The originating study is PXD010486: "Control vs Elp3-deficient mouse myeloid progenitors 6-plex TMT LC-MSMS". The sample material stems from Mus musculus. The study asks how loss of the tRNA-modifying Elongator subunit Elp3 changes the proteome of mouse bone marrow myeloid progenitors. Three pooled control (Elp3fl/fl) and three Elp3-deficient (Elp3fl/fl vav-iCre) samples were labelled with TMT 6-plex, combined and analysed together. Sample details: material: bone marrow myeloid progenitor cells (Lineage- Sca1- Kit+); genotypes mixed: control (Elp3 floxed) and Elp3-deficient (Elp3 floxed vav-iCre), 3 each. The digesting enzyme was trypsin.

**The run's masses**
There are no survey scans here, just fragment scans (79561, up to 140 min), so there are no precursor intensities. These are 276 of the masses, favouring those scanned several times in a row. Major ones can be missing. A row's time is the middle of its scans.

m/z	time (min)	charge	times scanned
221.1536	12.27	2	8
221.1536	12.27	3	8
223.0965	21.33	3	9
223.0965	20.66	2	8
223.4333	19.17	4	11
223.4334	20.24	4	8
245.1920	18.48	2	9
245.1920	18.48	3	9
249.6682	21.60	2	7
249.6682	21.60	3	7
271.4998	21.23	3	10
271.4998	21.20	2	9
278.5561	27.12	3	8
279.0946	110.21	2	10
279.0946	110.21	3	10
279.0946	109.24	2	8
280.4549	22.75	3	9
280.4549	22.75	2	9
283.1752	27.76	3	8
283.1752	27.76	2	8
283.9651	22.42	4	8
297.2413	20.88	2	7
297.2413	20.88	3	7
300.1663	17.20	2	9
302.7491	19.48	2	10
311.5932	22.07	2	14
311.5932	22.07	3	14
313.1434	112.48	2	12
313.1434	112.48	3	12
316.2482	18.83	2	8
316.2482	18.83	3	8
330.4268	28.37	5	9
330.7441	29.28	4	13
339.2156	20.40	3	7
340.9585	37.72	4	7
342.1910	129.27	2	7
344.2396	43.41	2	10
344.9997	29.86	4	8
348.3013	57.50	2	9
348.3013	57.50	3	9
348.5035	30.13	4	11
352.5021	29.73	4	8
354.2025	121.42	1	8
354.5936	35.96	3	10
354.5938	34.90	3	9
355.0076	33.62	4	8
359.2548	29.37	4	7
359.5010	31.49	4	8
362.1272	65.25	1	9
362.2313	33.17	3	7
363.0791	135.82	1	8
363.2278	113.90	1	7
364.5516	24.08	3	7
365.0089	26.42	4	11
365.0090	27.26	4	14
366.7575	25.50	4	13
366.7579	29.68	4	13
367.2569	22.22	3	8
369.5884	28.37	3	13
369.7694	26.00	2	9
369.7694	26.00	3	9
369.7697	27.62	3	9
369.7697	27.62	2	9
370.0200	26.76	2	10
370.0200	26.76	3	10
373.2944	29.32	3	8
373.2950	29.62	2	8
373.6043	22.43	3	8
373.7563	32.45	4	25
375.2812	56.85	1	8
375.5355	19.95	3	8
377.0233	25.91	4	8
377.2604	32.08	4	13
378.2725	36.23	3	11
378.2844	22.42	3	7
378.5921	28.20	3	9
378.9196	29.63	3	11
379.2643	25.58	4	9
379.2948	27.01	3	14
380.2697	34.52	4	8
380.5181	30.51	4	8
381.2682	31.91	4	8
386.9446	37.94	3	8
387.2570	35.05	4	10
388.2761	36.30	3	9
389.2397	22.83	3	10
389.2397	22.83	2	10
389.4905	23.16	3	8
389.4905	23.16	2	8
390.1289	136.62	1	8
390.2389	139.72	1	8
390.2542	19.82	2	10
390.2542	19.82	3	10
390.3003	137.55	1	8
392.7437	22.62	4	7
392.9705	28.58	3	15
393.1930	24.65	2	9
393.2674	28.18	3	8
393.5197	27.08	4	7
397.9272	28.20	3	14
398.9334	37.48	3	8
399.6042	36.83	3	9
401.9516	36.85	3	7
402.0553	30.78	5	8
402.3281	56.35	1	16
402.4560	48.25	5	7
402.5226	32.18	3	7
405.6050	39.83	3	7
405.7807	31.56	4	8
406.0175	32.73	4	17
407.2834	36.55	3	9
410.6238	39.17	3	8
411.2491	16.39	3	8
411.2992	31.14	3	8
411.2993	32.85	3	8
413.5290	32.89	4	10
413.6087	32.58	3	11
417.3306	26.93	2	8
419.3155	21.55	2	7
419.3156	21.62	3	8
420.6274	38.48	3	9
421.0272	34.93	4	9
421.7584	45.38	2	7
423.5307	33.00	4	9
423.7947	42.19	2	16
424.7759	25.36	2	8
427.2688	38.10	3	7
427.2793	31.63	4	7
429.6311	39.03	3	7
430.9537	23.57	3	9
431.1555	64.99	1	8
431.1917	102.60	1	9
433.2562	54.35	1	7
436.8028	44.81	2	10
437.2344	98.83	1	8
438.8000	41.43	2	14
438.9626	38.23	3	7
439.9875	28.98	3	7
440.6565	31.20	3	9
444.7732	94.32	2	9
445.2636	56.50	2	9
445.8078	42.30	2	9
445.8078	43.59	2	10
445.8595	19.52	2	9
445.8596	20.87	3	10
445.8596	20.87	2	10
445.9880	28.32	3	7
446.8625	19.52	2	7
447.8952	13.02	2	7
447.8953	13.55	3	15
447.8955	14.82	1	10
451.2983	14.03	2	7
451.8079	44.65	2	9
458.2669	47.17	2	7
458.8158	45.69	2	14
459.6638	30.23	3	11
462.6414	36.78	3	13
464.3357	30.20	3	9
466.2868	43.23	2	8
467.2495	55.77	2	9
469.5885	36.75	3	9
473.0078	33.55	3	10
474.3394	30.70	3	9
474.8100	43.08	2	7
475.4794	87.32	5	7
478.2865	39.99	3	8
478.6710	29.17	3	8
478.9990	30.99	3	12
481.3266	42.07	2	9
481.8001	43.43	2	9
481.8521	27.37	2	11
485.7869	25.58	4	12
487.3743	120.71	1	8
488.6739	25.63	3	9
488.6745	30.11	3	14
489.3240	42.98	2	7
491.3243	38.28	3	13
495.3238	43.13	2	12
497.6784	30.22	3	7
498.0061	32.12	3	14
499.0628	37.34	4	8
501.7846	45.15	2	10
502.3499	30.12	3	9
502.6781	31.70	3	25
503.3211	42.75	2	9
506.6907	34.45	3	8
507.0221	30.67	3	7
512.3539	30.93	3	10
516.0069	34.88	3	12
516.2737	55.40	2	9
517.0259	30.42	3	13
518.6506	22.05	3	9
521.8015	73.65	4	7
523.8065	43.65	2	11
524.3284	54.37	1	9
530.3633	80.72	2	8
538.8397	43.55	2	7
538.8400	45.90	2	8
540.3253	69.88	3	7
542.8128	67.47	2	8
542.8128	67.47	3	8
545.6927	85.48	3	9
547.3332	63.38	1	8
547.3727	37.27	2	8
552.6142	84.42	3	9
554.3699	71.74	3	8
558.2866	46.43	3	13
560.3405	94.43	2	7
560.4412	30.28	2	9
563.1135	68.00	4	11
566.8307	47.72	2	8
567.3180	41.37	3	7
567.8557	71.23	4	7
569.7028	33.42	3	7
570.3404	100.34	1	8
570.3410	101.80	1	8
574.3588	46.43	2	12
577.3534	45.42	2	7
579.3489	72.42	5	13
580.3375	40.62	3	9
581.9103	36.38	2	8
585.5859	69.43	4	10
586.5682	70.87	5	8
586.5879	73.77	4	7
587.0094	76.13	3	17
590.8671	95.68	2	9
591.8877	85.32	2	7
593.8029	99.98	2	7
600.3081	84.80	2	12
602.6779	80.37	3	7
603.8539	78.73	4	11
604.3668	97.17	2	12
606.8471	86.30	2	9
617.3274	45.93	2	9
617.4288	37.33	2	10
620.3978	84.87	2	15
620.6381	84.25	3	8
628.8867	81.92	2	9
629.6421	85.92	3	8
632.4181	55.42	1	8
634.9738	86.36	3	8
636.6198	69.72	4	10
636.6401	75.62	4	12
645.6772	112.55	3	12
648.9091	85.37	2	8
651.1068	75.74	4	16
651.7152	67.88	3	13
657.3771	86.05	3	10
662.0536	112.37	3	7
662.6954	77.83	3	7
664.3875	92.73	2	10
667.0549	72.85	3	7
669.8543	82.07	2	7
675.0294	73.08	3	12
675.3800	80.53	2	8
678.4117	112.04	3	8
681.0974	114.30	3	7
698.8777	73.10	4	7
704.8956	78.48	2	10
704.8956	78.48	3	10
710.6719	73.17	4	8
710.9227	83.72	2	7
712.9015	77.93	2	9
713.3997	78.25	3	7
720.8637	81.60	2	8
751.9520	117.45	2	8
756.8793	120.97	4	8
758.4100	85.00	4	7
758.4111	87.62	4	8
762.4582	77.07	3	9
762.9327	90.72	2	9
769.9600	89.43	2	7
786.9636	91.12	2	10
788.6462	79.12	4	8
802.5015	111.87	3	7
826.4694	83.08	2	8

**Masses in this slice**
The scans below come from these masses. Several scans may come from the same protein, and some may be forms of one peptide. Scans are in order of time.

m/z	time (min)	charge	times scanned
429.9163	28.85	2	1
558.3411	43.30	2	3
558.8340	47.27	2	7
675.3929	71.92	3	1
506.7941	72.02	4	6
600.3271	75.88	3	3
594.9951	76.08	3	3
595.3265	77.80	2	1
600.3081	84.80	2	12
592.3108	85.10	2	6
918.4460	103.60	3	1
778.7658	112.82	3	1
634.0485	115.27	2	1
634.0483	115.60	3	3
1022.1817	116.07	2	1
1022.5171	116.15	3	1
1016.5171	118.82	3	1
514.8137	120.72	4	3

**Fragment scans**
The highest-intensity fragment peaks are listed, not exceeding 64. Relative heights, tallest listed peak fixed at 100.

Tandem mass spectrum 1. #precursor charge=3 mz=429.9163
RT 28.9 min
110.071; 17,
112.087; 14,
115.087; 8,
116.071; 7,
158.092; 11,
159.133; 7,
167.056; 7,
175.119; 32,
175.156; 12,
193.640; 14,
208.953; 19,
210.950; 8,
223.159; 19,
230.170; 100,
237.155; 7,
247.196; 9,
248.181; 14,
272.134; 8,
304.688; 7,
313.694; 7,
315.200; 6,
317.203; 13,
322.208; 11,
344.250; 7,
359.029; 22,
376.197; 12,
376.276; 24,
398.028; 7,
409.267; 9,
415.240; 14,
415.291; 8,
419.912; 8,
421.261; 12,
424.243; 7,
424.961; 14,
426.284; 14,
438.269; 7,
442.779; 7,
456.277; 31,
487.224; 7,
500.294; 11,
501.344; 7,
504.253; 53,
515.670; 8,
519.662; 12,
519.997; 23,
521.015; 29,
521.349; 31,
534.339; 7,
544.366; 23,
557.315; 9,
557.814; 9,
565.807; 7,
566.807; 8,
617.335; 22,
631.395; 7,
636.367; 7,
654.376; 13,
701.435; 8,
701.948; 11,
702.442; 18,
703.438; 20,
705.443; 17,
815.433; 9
Best match: [TMT6plex]-RSPTLGASNR
Estimated probability: 99%
Matched peaks: 112.087: imm. R-NH3, 158.092: y1-NH3, 175.119: y1, 193.640: b1 2+, 230.170: whole tag, 237.155: b2 2+, 272.134: y2-NH3, 376.197: y3, 421.261: b6 2+, 424.243: p-NH3 3+, 456.277: b2-NH3, 487.224: y5-NH3, 500.294: b8 2+, 504.253: y5, 557.315: b9 2+, 557.814: b9 2+ 13C, 617.335: y6, 654.376: b4-NH3, 815.433: y8

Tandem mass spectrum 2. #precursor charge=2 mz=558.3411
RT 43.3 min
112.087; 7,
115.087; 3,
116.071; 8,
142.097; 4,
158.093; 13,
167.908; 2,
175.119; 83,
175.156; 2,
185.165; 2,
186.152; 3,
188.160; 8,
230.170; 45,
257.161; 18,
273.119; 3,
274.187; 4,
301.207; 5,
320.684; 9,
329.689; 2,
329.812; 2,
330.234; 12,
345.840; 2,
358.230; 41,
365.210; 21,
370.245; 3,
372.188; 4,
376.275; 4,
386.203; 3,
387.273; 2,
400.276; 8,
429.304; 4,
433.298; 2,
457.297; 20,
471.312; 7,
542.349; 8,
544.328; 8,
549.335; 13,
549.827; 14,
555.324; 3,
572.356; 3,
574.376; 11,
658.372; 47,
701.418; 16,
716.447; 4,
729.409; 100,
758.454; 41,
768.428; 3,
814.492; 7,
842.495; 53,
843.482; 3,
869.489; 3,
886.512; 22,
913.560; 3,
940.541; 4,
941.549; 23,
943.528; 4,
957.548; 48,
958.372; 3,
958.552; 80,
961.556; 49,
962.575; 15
Best match: [TMT6plex]-QVSNAIVR
Estimated probability: 99%
Matched peaks: 112.087: imm. R-NH3, 158.093: y1-NH3, 175.119: y1, 230.170: whole tag, 257.161: y2-NH3, 273.119: internal-SNA, 274.187: y2, 330.234: a1, 358.230: b1, 370.245: y3-NH3, 372.188: internal-VSNA, 386.203: internal-SNAI, 387.273: y3, 429.304: a2, 457.297: b2, 544.328: b3, 549.335: p-H2O 2+, 549.827: p-NH3 2+, 555.324: y5-NH3, 572.356: y5, 658.372: b4, 701.418: a5, 729.409: b5, 758.454: y7, 842.495: b6

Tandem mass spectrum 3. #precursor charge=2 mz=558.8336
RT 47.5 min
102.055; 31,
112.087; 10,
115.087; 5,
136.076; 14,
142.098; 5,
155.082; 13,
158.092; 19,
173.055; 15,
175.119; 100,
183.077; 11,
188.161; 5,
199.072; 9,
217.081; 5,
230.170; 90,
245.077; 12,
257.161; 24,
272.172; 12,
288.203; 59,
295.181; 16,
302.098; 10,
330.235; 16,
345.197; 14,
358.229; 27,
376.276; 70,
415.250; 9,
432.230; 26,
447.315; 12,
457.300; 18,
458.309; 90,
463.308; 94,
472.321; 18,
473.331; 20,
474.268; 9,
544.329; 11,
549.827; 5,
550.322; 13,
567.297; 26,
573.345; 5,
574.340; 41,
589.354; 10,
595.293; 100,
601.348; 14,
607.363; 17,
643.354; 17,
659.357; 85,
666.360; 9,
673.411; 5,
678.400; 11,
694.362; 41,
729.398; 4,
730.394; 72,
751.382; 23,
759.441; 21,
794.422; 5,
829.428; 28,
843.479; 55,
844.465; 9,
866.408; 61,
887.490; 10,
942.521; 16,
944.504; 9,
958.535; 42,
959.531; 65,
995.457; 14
Compared with scan 2, the neutral mass is about 0.99 Da heavier. Shared peaks include scan 2's b1, b2, b3 and y1. Moved by the same mass: that scan's b4 to 659.357, b5 to 730.394, b6 to 843.479, y7 to 759.441.
Best match: [TMT6plex]-QVSN[Deamidated]AIVR
Estimated probability: 99%
Matched peaks: 112.087: imm. R-NH3, 158.092: y1-NH3, 175.119: y1, 230.170: whole tag, 257.161: y2-NH3, 330.235: a1, 358.229: b1, 457.300: b2, 458.309: y4, 544.329: b3, 549.827: p-H2O 2+, 550.322: p-NH3 2+, 659.357: b4, 730.394: b5, 759.441: y7, 843.479: b6

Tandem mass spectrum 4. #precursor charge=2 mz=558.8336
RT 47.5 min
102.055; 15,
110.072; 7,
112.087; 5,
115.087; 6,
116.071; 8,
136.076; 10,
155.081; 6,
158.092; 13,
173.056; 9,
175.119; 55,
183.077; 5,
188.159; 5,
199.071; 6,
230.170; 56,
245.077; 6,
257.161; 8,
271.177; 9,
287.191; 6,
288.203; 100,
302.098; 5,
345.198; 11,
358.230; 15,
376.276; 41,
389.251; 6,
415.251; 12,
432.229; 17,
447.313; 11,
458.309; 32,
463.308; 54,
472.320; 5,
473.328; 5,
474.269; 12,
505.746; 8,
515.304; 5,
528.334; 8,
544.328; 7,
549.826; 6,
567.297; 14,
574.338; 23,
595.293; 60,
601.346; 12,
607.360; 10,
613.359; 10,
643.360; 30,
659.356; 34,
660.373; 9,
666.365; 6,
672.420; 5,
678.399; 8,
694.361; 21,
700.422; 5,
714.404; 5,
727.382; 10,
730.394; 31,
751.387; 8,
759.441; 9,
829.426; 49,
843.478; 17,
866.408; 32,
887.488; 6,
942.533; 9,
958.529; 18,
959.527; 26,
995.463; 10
The same precursor as scan 3 and at about the same time. The peaks in common include scan 3's b1, b3, b4, b5, b6, y1, y4 and y7.
Best match: [TMT6plex]-QVSN[Deamidated]AIVR
Estimated probability: 99%
Matched peaks: 112.087: imm. R-NH3, 158.092: y1-NH3, 175.119: y1, 230.170: whole tag, 257.161: y2-NH3, 358.230: b1, 458.309: y4, 544.328: b3, 549.826: p-H2O 2+, 659.356: b4, 660.373: y6, 730.394: b5, 759.441: y7, 843.478: b6

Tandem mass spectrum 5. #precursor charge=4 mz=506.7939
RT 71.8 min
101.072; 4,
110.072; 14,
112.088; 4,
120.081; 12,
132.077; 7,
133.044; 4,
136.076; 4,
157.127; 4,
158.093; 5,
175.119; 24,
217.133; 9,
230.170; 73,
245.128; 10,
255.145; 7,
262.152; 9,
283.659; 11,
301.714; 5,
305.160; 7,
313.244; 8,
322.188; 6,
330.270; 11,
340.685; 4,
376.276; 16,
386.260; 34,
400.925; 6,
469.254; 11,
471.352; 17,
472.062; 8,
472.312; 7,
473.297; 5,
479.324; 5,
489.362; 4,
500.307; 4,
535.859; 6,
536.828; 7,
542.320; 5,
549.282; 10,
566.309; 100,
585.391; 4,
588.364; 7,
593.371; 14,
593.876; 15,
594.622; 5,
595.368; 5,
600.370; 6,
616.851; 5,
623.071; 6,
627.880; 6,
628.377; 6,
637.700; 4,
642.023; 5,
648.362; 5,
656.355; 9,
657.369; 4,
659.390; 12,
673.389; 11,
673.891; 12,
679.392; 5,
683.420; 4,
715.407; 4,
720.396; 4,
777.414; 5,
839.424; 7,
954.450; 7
Best match: IK[TMT6plex]NQK[TMT6plex]DC[Carbamidomethyl]IPFFR
Estimated probability: 99%
Matched peaks: 101.072: imm. Q, 112.088: imm. R-NH3, 120.081: imm. F, 133.044: imm. C(cam), 158.093: y1-NH3, 175.119: y1, 217.133: internal-PF-CO, 230.170: whole tag, 245.128: internal-PF, 283.659: y4 2+, 305.160: y2-NH3, 322.188: y2, 469.254: y3, 471.352: b2, 535.859: b5 2+, 549.282: y4-NH3, 566.309: y4, 585.391: b3, 593.371: b6 2+, 593.876: b6 2+ 13C, 600.370: internal-K[TMT6plex]NQ, 637.700: y11 3+, 656.355: y8 2+, 673.389: b7 2+, 673.891: b7 2+ 13C, 679.392: y5, 720.396: y9 2+, 777.414: y10 2+, 839.424: y6, 954.450: y7

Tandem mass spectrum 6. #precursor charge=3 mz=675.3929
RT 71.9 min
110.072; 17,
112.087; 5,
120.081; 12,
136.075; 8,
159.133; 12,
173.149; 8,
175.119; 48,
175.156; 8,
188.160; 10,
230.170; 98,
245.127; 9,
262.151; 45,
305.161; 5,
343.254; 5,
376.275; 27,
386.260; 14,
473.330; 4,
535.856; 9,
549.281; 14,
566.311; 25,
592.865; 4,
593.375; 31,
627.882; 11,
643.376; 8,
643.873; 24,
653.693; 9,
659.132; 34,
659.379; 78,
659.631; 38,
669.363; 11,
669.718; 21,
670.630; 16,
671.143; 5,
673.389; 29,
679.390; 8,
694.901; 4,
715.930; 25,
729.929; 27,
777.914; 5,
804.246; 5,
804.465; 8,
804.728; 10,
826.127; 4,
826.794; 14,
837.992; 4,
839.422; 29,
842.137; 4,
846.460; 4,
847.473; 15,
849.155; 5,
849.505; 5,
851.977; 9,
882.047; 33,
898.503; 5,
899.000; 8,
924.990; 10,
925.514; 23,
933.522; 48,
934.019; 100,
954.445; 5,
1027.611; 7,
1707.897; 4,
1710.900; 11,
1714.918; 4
Same neutral mass as scan 5, at another charge and at about the same time. The peaks in common include that scan's b5 2+, b6 2+, b7 2+, y1, y4, y5, y6 and y7.
Best match: IK[TMT6plex]NQK[TMT6plex]DC[Carbamidomethyl]IPFFR
Estimated probability: 90%
Matched peaks: 112.087: imm. R-NH3, 120.081: imm. F, 175.119: y1, 230.170: whole tag, 305.161: y2-NH3, 535.856: b5 2+, 549.281: y4-NH3, 566.311: y4, 593.375: b6 2+, 669.718: p-NH3 3+, 673.389: b7 2+, 679.390: y5, 729.929: b8 2+, 839.422: y6, 851.977: b10 2+, 925.514: b11 2+, 954.445: y7

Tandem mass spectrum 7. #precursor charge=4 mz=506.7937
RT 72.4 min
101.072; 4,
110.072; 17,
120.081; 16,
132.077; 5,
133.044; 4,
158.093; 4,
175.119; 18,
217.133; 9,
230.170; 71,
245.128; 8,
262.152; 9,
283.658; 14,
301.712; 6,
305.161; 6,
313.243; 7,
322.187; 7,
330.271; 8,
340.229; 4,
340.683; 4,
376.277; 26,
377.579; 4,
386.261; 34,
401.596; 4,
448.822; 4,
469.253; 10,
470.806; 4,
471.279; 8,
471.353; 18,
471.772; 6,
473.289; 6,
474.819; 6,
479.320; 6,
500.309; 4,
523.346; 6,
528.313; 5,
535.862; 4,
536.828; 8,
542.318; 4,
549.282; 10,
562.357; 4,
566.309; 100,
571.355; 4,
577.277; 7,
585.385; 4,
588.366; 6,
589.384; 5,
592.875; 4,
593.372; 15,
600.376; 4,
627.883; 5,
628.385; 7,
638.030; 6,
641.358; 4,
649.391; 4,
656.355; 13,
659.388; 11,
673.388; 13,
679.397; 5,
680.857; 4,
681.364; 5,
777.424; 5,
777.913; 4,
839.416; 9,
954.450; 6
The same precursor as scan 5. The peaks in common include scan 5's y3, y4, y4 2+, y5, y6, y7, y8 2+ and y10 2+.
Best match: IK[TMT6plex]NQK[TMT6plex]DC[Carbamidomethyl]IPFFR
Estimated probability: 99%
Matched peaks: 101.072: imm. Q, 120.081: imm. F, 133.044: imm. C(cam), 158.093: y1-NH3, 175.119: y1, 217.133: internal-PF-CO, 230.170: whole tag, 245.128: internal-PF, 283.658: y4 2+, 305.161: y2-NH3, 322.187: y2, 469.253: y3, 471.353: b2, 473.289: internal-K[TMT6plex]D, 535.862: b5 2+, 549.282: y4-NH3, 566.309: y4, 585.385: b3, 593.372: b6 2+, 656.355: y8 2+, 673.388: b7 2+, 679.397: y5, 777.424: y10 2+, 839.416: y6, 954.450: y7

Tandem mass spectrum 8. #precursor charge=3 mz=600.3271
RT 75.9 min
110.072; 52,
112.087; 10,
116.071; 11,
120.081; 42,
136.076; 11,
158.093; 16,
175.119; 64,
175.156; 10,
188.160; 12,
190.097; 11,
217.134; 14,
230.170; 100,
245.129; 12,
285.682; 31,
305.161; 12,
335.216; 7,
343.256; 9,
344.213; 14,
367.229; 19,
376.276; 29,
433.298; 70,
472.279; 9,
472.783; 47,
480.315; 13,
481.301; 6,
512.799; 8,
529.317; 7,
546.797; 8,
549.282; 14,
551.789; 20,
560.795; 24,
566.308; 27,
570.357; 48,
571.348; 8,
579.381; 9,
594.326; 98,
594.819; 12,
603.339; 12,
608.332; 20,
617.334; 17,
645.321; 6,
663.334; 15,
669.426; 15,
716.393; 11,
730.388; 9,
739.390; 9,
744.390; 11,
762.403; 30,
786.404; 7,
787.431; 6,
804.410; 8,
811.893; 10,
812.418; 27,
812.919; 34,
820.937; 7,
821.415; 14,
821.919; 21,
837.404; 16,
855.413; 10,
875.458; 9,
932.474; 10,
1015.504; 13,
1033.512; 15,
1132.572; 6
Best match: no confident match

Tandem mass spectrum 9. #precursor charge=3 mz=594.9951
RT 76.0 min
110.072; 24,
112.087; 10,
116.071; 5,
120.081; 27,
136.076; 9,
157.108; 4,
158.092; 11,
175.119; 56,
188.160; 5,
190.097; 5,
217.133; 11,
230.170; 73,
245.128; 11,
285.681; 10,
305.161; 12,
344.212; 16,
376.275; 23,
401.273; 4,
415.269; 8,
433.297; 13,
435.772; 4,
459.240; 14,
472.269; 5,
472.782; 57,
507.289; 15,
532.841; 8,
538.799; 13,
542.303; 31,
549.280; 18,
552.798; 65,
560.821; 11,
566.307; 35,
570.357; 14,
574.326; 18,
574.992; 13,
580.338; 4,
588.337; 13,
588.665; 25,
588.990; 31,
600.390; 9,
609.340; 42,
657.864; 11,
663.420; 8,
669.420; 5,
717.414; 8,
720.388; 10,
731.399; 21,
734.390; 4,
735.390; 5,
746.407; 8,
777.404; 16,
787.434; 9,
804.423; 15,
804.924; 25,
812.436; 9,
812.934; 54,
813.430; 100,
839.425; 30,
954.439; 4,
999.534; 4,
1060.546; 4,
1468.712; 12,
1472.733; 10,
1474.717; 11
Relative to scan 7, the neutral mass is about 241.18 Da lighter. Shared peaks include that scan's y1, y4, y6 and y7. Moved by the same mass, divided by the ion's charge: that scan's b3 to 344.212 (b1 here), b5 2+ to 415.269 (b3 2+ here), b6 2+ to 472.782 (b4 2+ here), b7 2+ to 552.798 (b5 2+ here).
Best match: [TMT6plex]-NQK[TMT6plex]DC[Carbamidomethyl]IPFFR
Estimated probability: 99%
Matched peaks: 112.087: imm. R-NH3, 120.081: imm. F, 157.108: y1-H2O, 158.092: y1-NH3, 175.119: y1, 217.133: internal-PF-CO, 230.170: whole tag, 245.128: internal-PF, 305.161: y2-NH3, 344.212: b1, 415.269: b3 2+, 472.269: b2, 472.782: b4 2+, 549.280: y4-NH3, 552.798: b5 2+, 566.307: y4, 588.990: p-H2O 3+, 609.340: b6 2+, 657.864: b7 2+, 720.388: y9 2+, 731.399: b8 2+, 746.407: internal-K[TMT6plex]DC[Carbamidomethyl]I, 804.924: b9 2+, 839.425: y6, 954.439: y7

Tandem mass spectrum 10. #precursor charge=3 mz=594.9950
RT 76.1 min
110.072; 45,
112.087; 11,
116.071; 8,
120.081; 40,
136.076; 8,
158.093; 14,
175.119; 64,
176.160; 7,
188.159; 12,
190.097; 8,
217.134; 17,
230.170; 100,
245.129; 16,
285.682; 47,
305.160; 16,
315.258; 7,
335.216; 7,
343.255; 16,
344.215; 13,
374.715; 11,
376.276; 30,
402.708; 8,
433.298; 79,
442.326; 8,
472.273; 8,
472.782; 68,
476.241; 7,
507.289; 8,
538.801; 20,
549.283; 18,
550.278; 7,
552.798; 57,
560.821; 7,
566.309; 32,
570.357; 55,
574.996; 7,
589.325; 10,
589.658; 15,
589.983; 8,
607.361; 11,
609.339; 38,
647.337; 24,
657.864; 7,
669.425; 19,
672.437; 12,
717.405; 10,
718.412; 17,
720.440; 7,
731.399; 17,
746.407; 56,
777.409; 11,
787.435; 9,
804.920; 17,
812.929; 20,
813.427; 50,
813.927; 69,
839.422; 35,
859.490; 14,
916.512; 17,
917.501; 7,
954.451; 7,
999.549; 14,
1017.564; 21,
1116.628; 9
Same precursor as scan 9 and at about the same time. Shared peaks include that scan's b5 2+, b6 2+, b7 2+, b8 2+, y1, y4, y6 and y7.
Best match: [TMT6plex]-NQK[TMT6plex]DC[Carbamidomethyl]IPFFR
Estimated probability: 99%
Matched peaks: 112.087: imm. R-NH3, 120.081: imm. F, 158.093: y1-NH3, 175.119: y1, 230.170: whole tag, 305.160: y2-NH3, 344.215: b1, 472.273: b2, 472.782: b4 2+, 549.283: y4-NH3, 552.798: b5 2+, 566.309: y4, 589.325: p-NH3 3+, 589.658: p-NH3 3+ 13C, 609.339: b6 2+, 657.864: b7 2+, 731.399: b8 2+, 746.407: internal-K[TMT6plex]DC[Carbamidomethyl]I, 839.422: y6, 954.451: y7

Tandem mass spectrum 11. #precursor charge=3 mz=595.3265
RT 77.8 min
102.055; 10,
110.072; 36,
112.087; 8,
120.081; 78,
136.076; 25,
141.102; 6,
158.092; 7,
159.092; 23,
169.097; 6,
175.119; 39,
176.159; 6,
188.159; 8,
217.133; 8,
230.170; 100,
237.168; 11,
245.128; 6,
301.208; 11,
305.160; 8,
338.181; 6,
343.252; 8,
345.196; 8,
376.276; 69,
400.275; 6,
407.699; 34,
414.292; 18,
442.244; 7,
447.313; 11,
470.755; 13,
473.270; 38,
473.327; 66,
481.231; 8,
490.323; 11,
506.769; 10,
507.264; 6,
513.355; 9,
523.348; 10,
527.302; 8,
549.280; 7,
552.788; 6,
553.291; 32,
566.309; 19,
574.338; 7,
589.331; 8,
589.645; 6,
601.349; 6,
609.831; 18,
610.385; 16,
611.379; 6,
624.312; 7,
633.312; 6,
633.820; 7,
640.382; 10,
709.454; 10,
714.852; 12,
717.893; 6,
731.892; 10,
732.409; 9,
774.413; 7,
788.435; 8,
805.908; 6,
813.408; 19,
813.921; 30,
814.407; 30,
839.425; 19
Compared with scan 9, the neutral mass is about 0.99 Da heavier. Recurring here: that scan's y1, y4 and y6. Moved by the same mass, divided by the ion's charge: scan 9's b1 to 345.196, b4 2+ to 473.270, b5 2+ to 553.291, b6 2+ to 609.831, b8 2+ to 731.892.
Best match: [TMT6plex]-N[Deamidated]QK[TMT6plex]DC[Carbamidomethyl]IPFFR
Estimated probability: 90%
Alternative assignments: [TMT6plex]-NQ[Deamidated]K[TMT6plex]DC[Carbamidomethyl]IPFFR - 5%
Matched peaks (first sequence): 112.087: imm. R-NH3, 120.081: imm. F, 158.092: y1-NH3, 175.119: y1, 230.170: whole tag, 305.160: y2-NH3, 345.196: b1, 473.270: b4 2+, 549.280: y4-NH3, 553.291: b5 2+, 566.309: y4, 589.645: p-NH3 3+, 601.349: internal-QK[TMT6plex]D, 609.831: b6 2+, 731.892: b8 2+, 839.425: y6

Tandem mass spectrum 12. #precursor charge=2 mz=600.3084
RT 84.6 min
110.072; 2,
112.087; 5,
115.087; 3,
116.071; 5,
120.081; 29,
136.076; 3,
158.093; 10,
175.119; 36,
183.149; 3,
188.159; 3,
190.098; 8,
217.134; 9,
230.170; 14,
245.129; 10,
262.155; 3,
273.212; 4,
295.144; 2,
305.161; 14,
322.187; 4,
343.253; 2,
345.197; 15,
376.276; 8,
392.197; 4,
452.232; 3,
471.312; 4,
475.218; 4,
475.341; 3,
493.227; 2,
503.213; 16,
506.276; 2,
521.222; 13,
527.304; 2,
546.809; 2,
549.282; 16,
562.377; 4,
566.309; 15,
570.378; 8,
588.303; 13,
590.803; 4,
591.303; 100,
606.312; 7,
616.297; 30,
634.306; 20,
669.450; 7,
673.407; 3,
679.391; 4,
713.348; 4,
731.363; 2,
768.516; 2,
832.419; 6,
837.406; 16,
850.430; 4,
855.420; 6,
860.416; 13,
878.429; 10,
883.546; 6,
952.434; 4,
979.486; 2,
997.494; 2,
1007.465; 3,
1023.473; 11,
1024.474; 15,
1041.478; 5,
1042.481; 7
Best match: no peptide assigned

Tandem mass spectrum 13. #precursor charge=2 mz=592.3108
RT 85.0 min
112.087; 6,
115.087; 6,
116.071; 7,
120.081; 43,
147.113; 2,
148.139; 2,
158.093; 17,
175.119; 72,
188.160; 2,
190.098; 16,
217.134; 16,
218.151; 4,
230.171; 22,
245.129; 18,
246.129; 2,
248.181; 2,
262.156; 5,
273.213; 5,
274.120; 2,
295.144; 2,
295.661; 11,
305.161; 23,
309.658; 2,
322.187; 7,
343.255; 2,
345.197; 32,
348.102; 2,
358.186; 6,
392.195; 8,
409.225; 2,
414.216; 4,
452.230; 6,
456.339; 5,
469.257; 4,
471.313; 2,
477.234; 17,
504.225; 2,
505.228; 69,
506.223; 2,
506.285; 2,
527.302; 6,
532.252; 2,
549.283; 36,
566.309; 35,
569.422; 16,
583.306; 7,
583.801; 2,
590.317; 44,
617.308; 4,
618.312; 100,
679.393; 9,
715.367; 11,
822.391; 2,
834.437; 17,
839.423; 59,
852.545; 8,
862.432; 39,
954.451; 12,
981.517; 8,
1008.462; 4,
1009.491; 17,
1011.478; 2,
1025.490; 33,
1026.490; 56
Relative to scan 10, this peptide measures about 599.36 Da lighter. The peaks in common include scan 10's y1, y4 and y6.
Best match: [TMT6plex]-DC[Carbamidomethyl]IPFFR
Estimated probability: 99%
Matched peaks: 112.087: imm. R-NH3, 120.081: imm. F, 158.093: y1-NH3, 175.119: y1, 217.134: internal-PF-CO, 230.171: whole tag, 245.129: internal-PF, 246.129: internal-C[Carbamidomethyl]I-CO, 274.120: internal-C[Carbamidomethyl]I, 295.144: internal-FF, 305.161: y2-NH3, 322.187: y2, 345.197: b1, 392.195: internal-PFF, 452.230: y3-NH3, 469.257: y3, 477.234: a2, 505.228: b2, 549.283: y4-NH3, 566.309: y4, 583.306: p-H2O 2+, 583.801: p-NH3 2+, 590.317: a3, 618.312: b3, 679.393: y5, 715.367: b4, 822.391: y6-NH3, 834.437: a5, 839.423: y6, 862.432: b5

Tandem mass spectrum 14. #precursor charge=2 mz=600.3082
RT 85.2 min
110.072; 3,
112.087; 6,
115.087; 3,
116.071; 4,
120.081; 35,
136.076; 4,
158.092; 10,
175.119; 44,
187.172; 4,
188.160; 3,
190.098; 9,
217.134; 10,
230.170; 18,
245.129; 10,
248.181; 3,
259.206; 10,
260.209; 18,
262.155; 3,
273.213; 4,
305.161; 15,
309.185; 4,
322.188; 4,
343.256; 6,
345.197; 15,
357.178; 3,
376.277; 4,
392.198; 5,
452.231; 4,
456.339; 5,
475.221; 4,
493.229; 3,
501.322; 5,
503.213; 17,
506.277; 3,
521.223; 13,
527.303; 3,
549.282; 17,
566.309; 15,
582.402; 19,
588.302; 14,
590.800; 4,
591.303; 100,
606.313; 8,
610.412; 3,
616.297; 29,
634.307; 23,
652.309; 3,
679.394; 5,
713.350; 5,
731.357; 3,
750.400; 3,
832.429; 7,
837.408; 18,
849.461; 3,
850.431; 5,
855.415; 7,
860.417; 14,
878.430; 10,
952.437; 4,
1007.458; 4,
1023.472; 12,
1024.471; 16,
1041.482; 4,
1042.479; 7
Best match: unidentified

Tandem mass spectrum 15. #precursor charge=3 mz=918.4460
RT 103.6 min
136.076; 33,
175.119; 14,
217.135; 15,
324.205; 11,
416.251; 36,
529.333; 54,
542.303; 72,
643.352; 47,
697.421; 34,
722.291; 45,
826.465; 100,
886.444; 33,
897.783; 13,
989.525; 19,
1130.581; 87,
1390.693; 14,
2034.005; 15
Best match: [TMT6plex]-WLPAEYEDGVSM[Oxidation]PFGWTPGVNR
Estimated probability: 90%
Matched peaks: 136.076: imm. Y, 175.119: y1, 416.251: b1, 529.333: b2, 542.303: y5, 643.352: y6, 697.421: b4, 826.465: b5, 886.444: y8, 989.525: b6, 1130.581: y10

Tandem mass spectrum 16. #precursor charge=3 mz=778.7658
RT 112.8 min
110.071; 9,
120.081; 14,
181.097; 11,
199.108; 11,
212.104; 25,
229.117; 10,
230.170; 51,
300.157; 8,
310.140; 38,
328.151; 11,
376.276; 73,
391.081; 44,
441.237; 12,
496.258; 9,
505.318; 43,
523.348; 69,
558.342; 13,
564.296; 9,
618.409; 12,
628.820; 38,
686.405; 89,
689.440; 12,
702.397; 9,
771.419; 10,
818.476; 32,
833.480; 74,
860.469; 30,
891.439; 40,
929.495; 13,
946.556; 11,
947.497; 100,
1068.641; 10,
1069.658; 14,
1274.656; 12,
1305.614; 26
Best match: [TMT6plex]-SLQSGSASPTELLFYFK[TMT6plex] via the M+1 peak
Estimated probability: 99%
Matched peaks: 120.081: imm. F, 181.097: internal-PT-H2O, 199.108: internal-PT, 230.170: whole tag, 310.140: internal-PTE-H2O, 328.151: internal-PTE, 376.276: y1, 441.237: internal-PTEL, 523.348: y2, 558.342: b3, 686.405: y3, 702.397: b5, 771.419: b6-H2O, 833.480: y4, 860.469: b7, 929.495: b8-H2O, 946.556: y5, 947.497: b8, 1274.656: b11

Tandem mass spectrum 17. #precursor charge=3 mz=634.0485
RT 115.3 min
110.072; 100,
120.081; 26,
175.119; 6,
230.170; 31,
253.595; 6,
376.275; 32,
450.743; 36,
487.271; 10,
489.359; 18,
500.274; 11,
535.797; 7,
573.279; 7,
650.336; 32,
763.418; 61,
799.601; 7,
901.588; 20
Best match: [TMT6plex]-AADYLHVALDLLK[TMT6plex]
Estimated probability: 99%
Matched peaks: 110.072: imm. H, 230.170: whole tag, 376.275: y1, 450.743: b6 2+, 487.271: b3, 489.359: y2, 500.274: b7 2+, 535.797: b8 2+, 650.336: b4, 763.418: b5, 901.588: y6

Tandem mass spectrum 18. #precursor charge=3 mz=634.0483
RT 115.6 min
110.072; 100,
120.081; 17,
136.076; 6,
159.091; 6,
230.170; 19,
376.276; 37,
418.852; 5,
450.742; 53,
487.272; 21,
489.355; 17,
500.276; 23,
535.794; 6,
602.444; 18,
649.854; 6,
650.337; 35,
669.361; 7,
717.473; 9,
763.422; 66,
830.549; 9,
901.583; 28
The same precursor as scan 17 and at about the same time. The peaks in common include scan 17's b4, b5, b6 2+, b7 2+, b8 2+, y1, y2 and y6.
Best match: [TMT6plex]-AADYLHVALDLLK[TMT6plex]
Estimated probability: 99%
Matched peaks: 110.072: imm. H, 136.076: imm. Y, 230.170: whole tag, 376.276: y1, 450.742: b6 2+, 487.272: b3, 489.355: y2, 500.276: b7 2+, 535.794: b8 2+, 602.444: y3, 649.854: b10 2+, 650.337: b4, 717.473: y4, 763.422: b5, 830.549: y5, 901.583: y6

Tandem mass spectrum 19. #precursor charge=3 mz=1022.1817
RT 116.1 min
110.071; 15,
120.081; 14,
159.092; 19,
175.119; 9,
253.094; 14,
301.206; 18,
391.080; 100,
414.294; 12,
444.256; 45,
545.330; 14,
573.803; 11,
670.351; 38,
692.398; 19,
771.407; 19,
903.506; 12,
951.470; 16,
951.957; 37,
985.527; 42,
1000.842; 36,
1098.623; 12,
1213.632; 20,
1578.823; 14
Best match: [TMT6plex]-ALMFM[Oxidation]QWGQFLDHDITLTPEPATR via the M+1 peak
Estimated probability: 90%
Alternative assignments: [TMT6plex]-ALMFMQW[Oxidation]GQFLDHDITLTPEPATR via the M+1 peak - 5%
Matched peaks (first sequence): 110.071: imm. H, 120.081: imm. F, 159.092: imm. W, 175.119: y1, 253.094: internal-DH, 301.206: b1, 414.294: b2, 444.256: y4, 545.330: b3, 670.351: y6, 692.398: b4, 771.407: y7, 985.527: y9, 1098.623: y10, 1213.632: y11, 1578.823: y14

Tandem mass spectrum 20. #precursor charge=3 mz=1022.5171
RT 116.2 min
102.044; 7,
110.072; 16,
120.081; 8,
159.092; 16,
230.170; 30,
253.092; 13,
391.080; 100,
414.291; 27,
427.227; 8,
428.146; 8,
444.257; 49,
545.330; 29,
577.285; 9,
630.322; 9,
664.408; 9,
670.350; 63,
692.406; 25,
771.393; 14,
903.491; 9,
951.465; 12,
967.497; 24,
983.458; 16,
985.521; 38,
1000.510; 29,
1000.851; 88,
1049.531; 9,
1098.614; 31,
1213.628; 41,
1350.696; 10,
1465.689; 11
Best match: [TMT6plex]-ALMFM[Oxidation]QWGQFLDHDITLTPEPATR via the M+2 peak
Estimated probability: 90%
Matched peaks: 110.072: imm. H, 120.081: imm. F, 159.092: imm. W, 230.170: whole tag, 253.092: internal-DH, 414.291: b2, 427.227: y4-NH3, 444.257: y4, 545.330: b3, 664.408: a4, 670.350: y6, 692.406: b4, 771.393: y7, 903.491: b6-CH4SO, 967.497: b6, 983.458: b14 2+, 985.521: y9, 1000.510: p-CH4SO 3+, 1000.851: p-CH4SO 3+ 13C, 1098.614: y10, 1213.628: y11, 1350.696: y12

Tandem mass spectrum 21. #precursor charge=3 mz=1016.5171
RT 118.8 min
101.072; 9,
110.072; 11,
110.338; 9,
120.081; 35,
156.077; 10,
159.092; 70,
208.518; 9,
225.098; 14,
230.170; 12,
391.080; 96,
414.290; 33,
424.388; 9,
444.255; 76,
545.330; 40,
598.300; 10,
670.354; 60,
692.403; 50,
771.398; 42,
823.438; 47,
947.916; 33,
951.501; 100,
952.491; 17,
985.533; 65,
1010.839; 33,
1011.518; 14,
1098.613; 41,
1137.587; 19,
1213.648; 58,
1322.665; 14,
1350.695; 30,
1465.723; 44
Best match: [TMT6plex]-ALMFMQWGQFLDHDITLTPEPATR
Estimated probability: 99%
Matched peaks: 101.072: imm. Q, 110.072: imm. H, 120.081: imm. F, 159.092: imm. W, 230.170: whole tag, 414.290: b2, 444.255: y4, 545.330: b3, 670.354: y6, 692.403: b4, 771.398: y7, 823.438: b5, 951.501: b6, 985.533: y9, 1010.839: p-NH3 3+, 1098.613: y10, 1137.587: b7, 1213.648: y11, 1322.665: b9, 1350.695: y12, 1465.723: y13

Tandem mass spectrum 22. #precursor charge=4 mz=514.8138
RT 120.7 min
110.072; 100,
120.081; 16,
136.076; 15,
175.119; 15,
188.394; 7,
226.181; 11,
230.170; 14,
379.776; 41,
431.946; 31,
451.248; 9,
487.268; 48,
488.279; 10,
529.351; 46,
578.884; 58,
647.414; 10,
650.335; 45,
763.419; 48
Compared with scan 17, the neutral mass is about 156.10 Da heavier. Shared peaks include scan 17's b3, b4 and b5.
Best match: [TMT6plex]-AADYLHVALDLLK[TMT6plex]R
Estimated probability: 99%
Matched peaks: 110.072: imm. H, 136.076: imm. Y, 175.119: y1, 230.170: whole tag, 379.776: y4 2+, 431.946: y9 3+, 487.268: b3, 529.351: y7 2+, 578.884: y8 2+, 647.414: y9 2+, 650.335: b4, 763.419: b5

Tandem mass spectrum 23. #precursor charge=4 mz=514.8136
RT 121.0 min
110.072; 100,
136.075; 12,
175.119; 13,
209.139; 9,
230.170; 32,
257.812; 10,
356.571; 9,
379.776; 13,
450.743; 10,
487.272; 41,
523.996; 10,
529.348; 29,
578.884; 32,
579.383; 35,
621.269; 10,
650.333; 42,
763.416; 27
Same precursor as scan 22 and at about the same time. Recurring here: scan 22's b3, b4, b5, y1, y4 2+, y7 2+ and y8 2+.
Best match: [TMT6plex]-AADYLHVALDLLK[TMT6plex]R
Estimated probability: 99%
Matched peaks: 110.072: imm. H, 136.075: imm. Y, 175.119: y1, 230.170: whole tag, 379.776: y4 2+, 450.743: b6 2+, 487.272: b3, 523.996: y11 3+, 529.348: y7 2+, 578.884: y8 2+, 579.383: y8 2+ 13C, 650.333: b4, 763.416: b5

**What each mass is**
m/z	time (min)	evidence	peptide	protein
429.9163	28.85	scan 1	[TMT6plex]-RSPTLGASNR	Mpo
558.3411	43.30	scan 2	[TMT6plex]-QVSNAIVR	Mpo
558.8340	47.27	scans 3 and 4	[TMT6plex]-QVSN[Deamidated]AIVR	Mpo
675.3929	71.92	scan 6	IK[TMT6plex]NQK[TMT6plex]DC[Carbamidomethyl]IPFFR	Mpo
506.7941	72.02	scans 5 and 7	IK[TMT6plex]NQK[TMT6plex]DC[Carbamidomethyl]IPFFR	Mpo
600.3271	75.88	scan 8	unknown	-
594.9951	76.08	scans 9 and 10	[TMT6plex]-NQK[TMT6plex]DC[Carbamidomethyl]IPFFR	Mpo
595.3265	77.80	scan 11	[TMT6plex]-N[Deamidated]QK[TMT6plex]DC[Carbamidomethyl]IPFFR (site uncertain)	Mpo
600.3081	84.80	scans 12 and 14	unknown	-
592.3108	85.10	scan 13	[TMT6plex]-DC[Carbamidomethyl]IPFFR	Mpo (or a close relative)
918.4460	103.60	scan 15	[TMT6plex]-WLPAEYEDGVSM[Oxidation]PFGWTPGVNR	Mpo
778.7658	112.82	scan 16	[TMT6plex]-SLQSGSASPTELLFYFK[TMT6plex] via the M+1 peak	Mpo
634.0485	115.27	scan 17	[TMT6plex]-AADYLHVALDLLK[TMT6plex]	Mpo
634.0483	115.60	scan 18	[TMT6plex]-AADYLHVALDLLK[TMT6plex]	Mpo
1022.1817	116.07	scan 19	[TMT6plex]-ALMFM[Oxidation]QWGQFLDHDITLTPEPATR via the M+1 peak (site uncertain)	Mpo
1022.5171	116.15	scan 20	[TMT6plex]-ALMFM[Oxidation]QWGQFLDHDITLTPEPATR via the M+2 peak	Mpo
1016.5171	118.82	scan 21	[TMT6plex]-ALMFMQWGQFLDHDITLTPEPATR	Mpo
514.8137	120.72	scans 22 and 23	[TMT6plex]-AADYLHVALDLLK[TMT6plex]R	Mpo

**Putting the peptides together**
- Scans 1, 2, 3, 4, 5, 6, 7, 9, 10, 11, 13, 15, 16, 17, 18, 19, 20, 21, 22 and 23: 10 peptides of Myeloperoxidase (Mpo, P11247). These scans cover residues 61-77, 89-102, 158-167, 172-193, 203-210, 223-246 and 277-288 of its 718 residues. 1 of the peptides could also come from a close relative.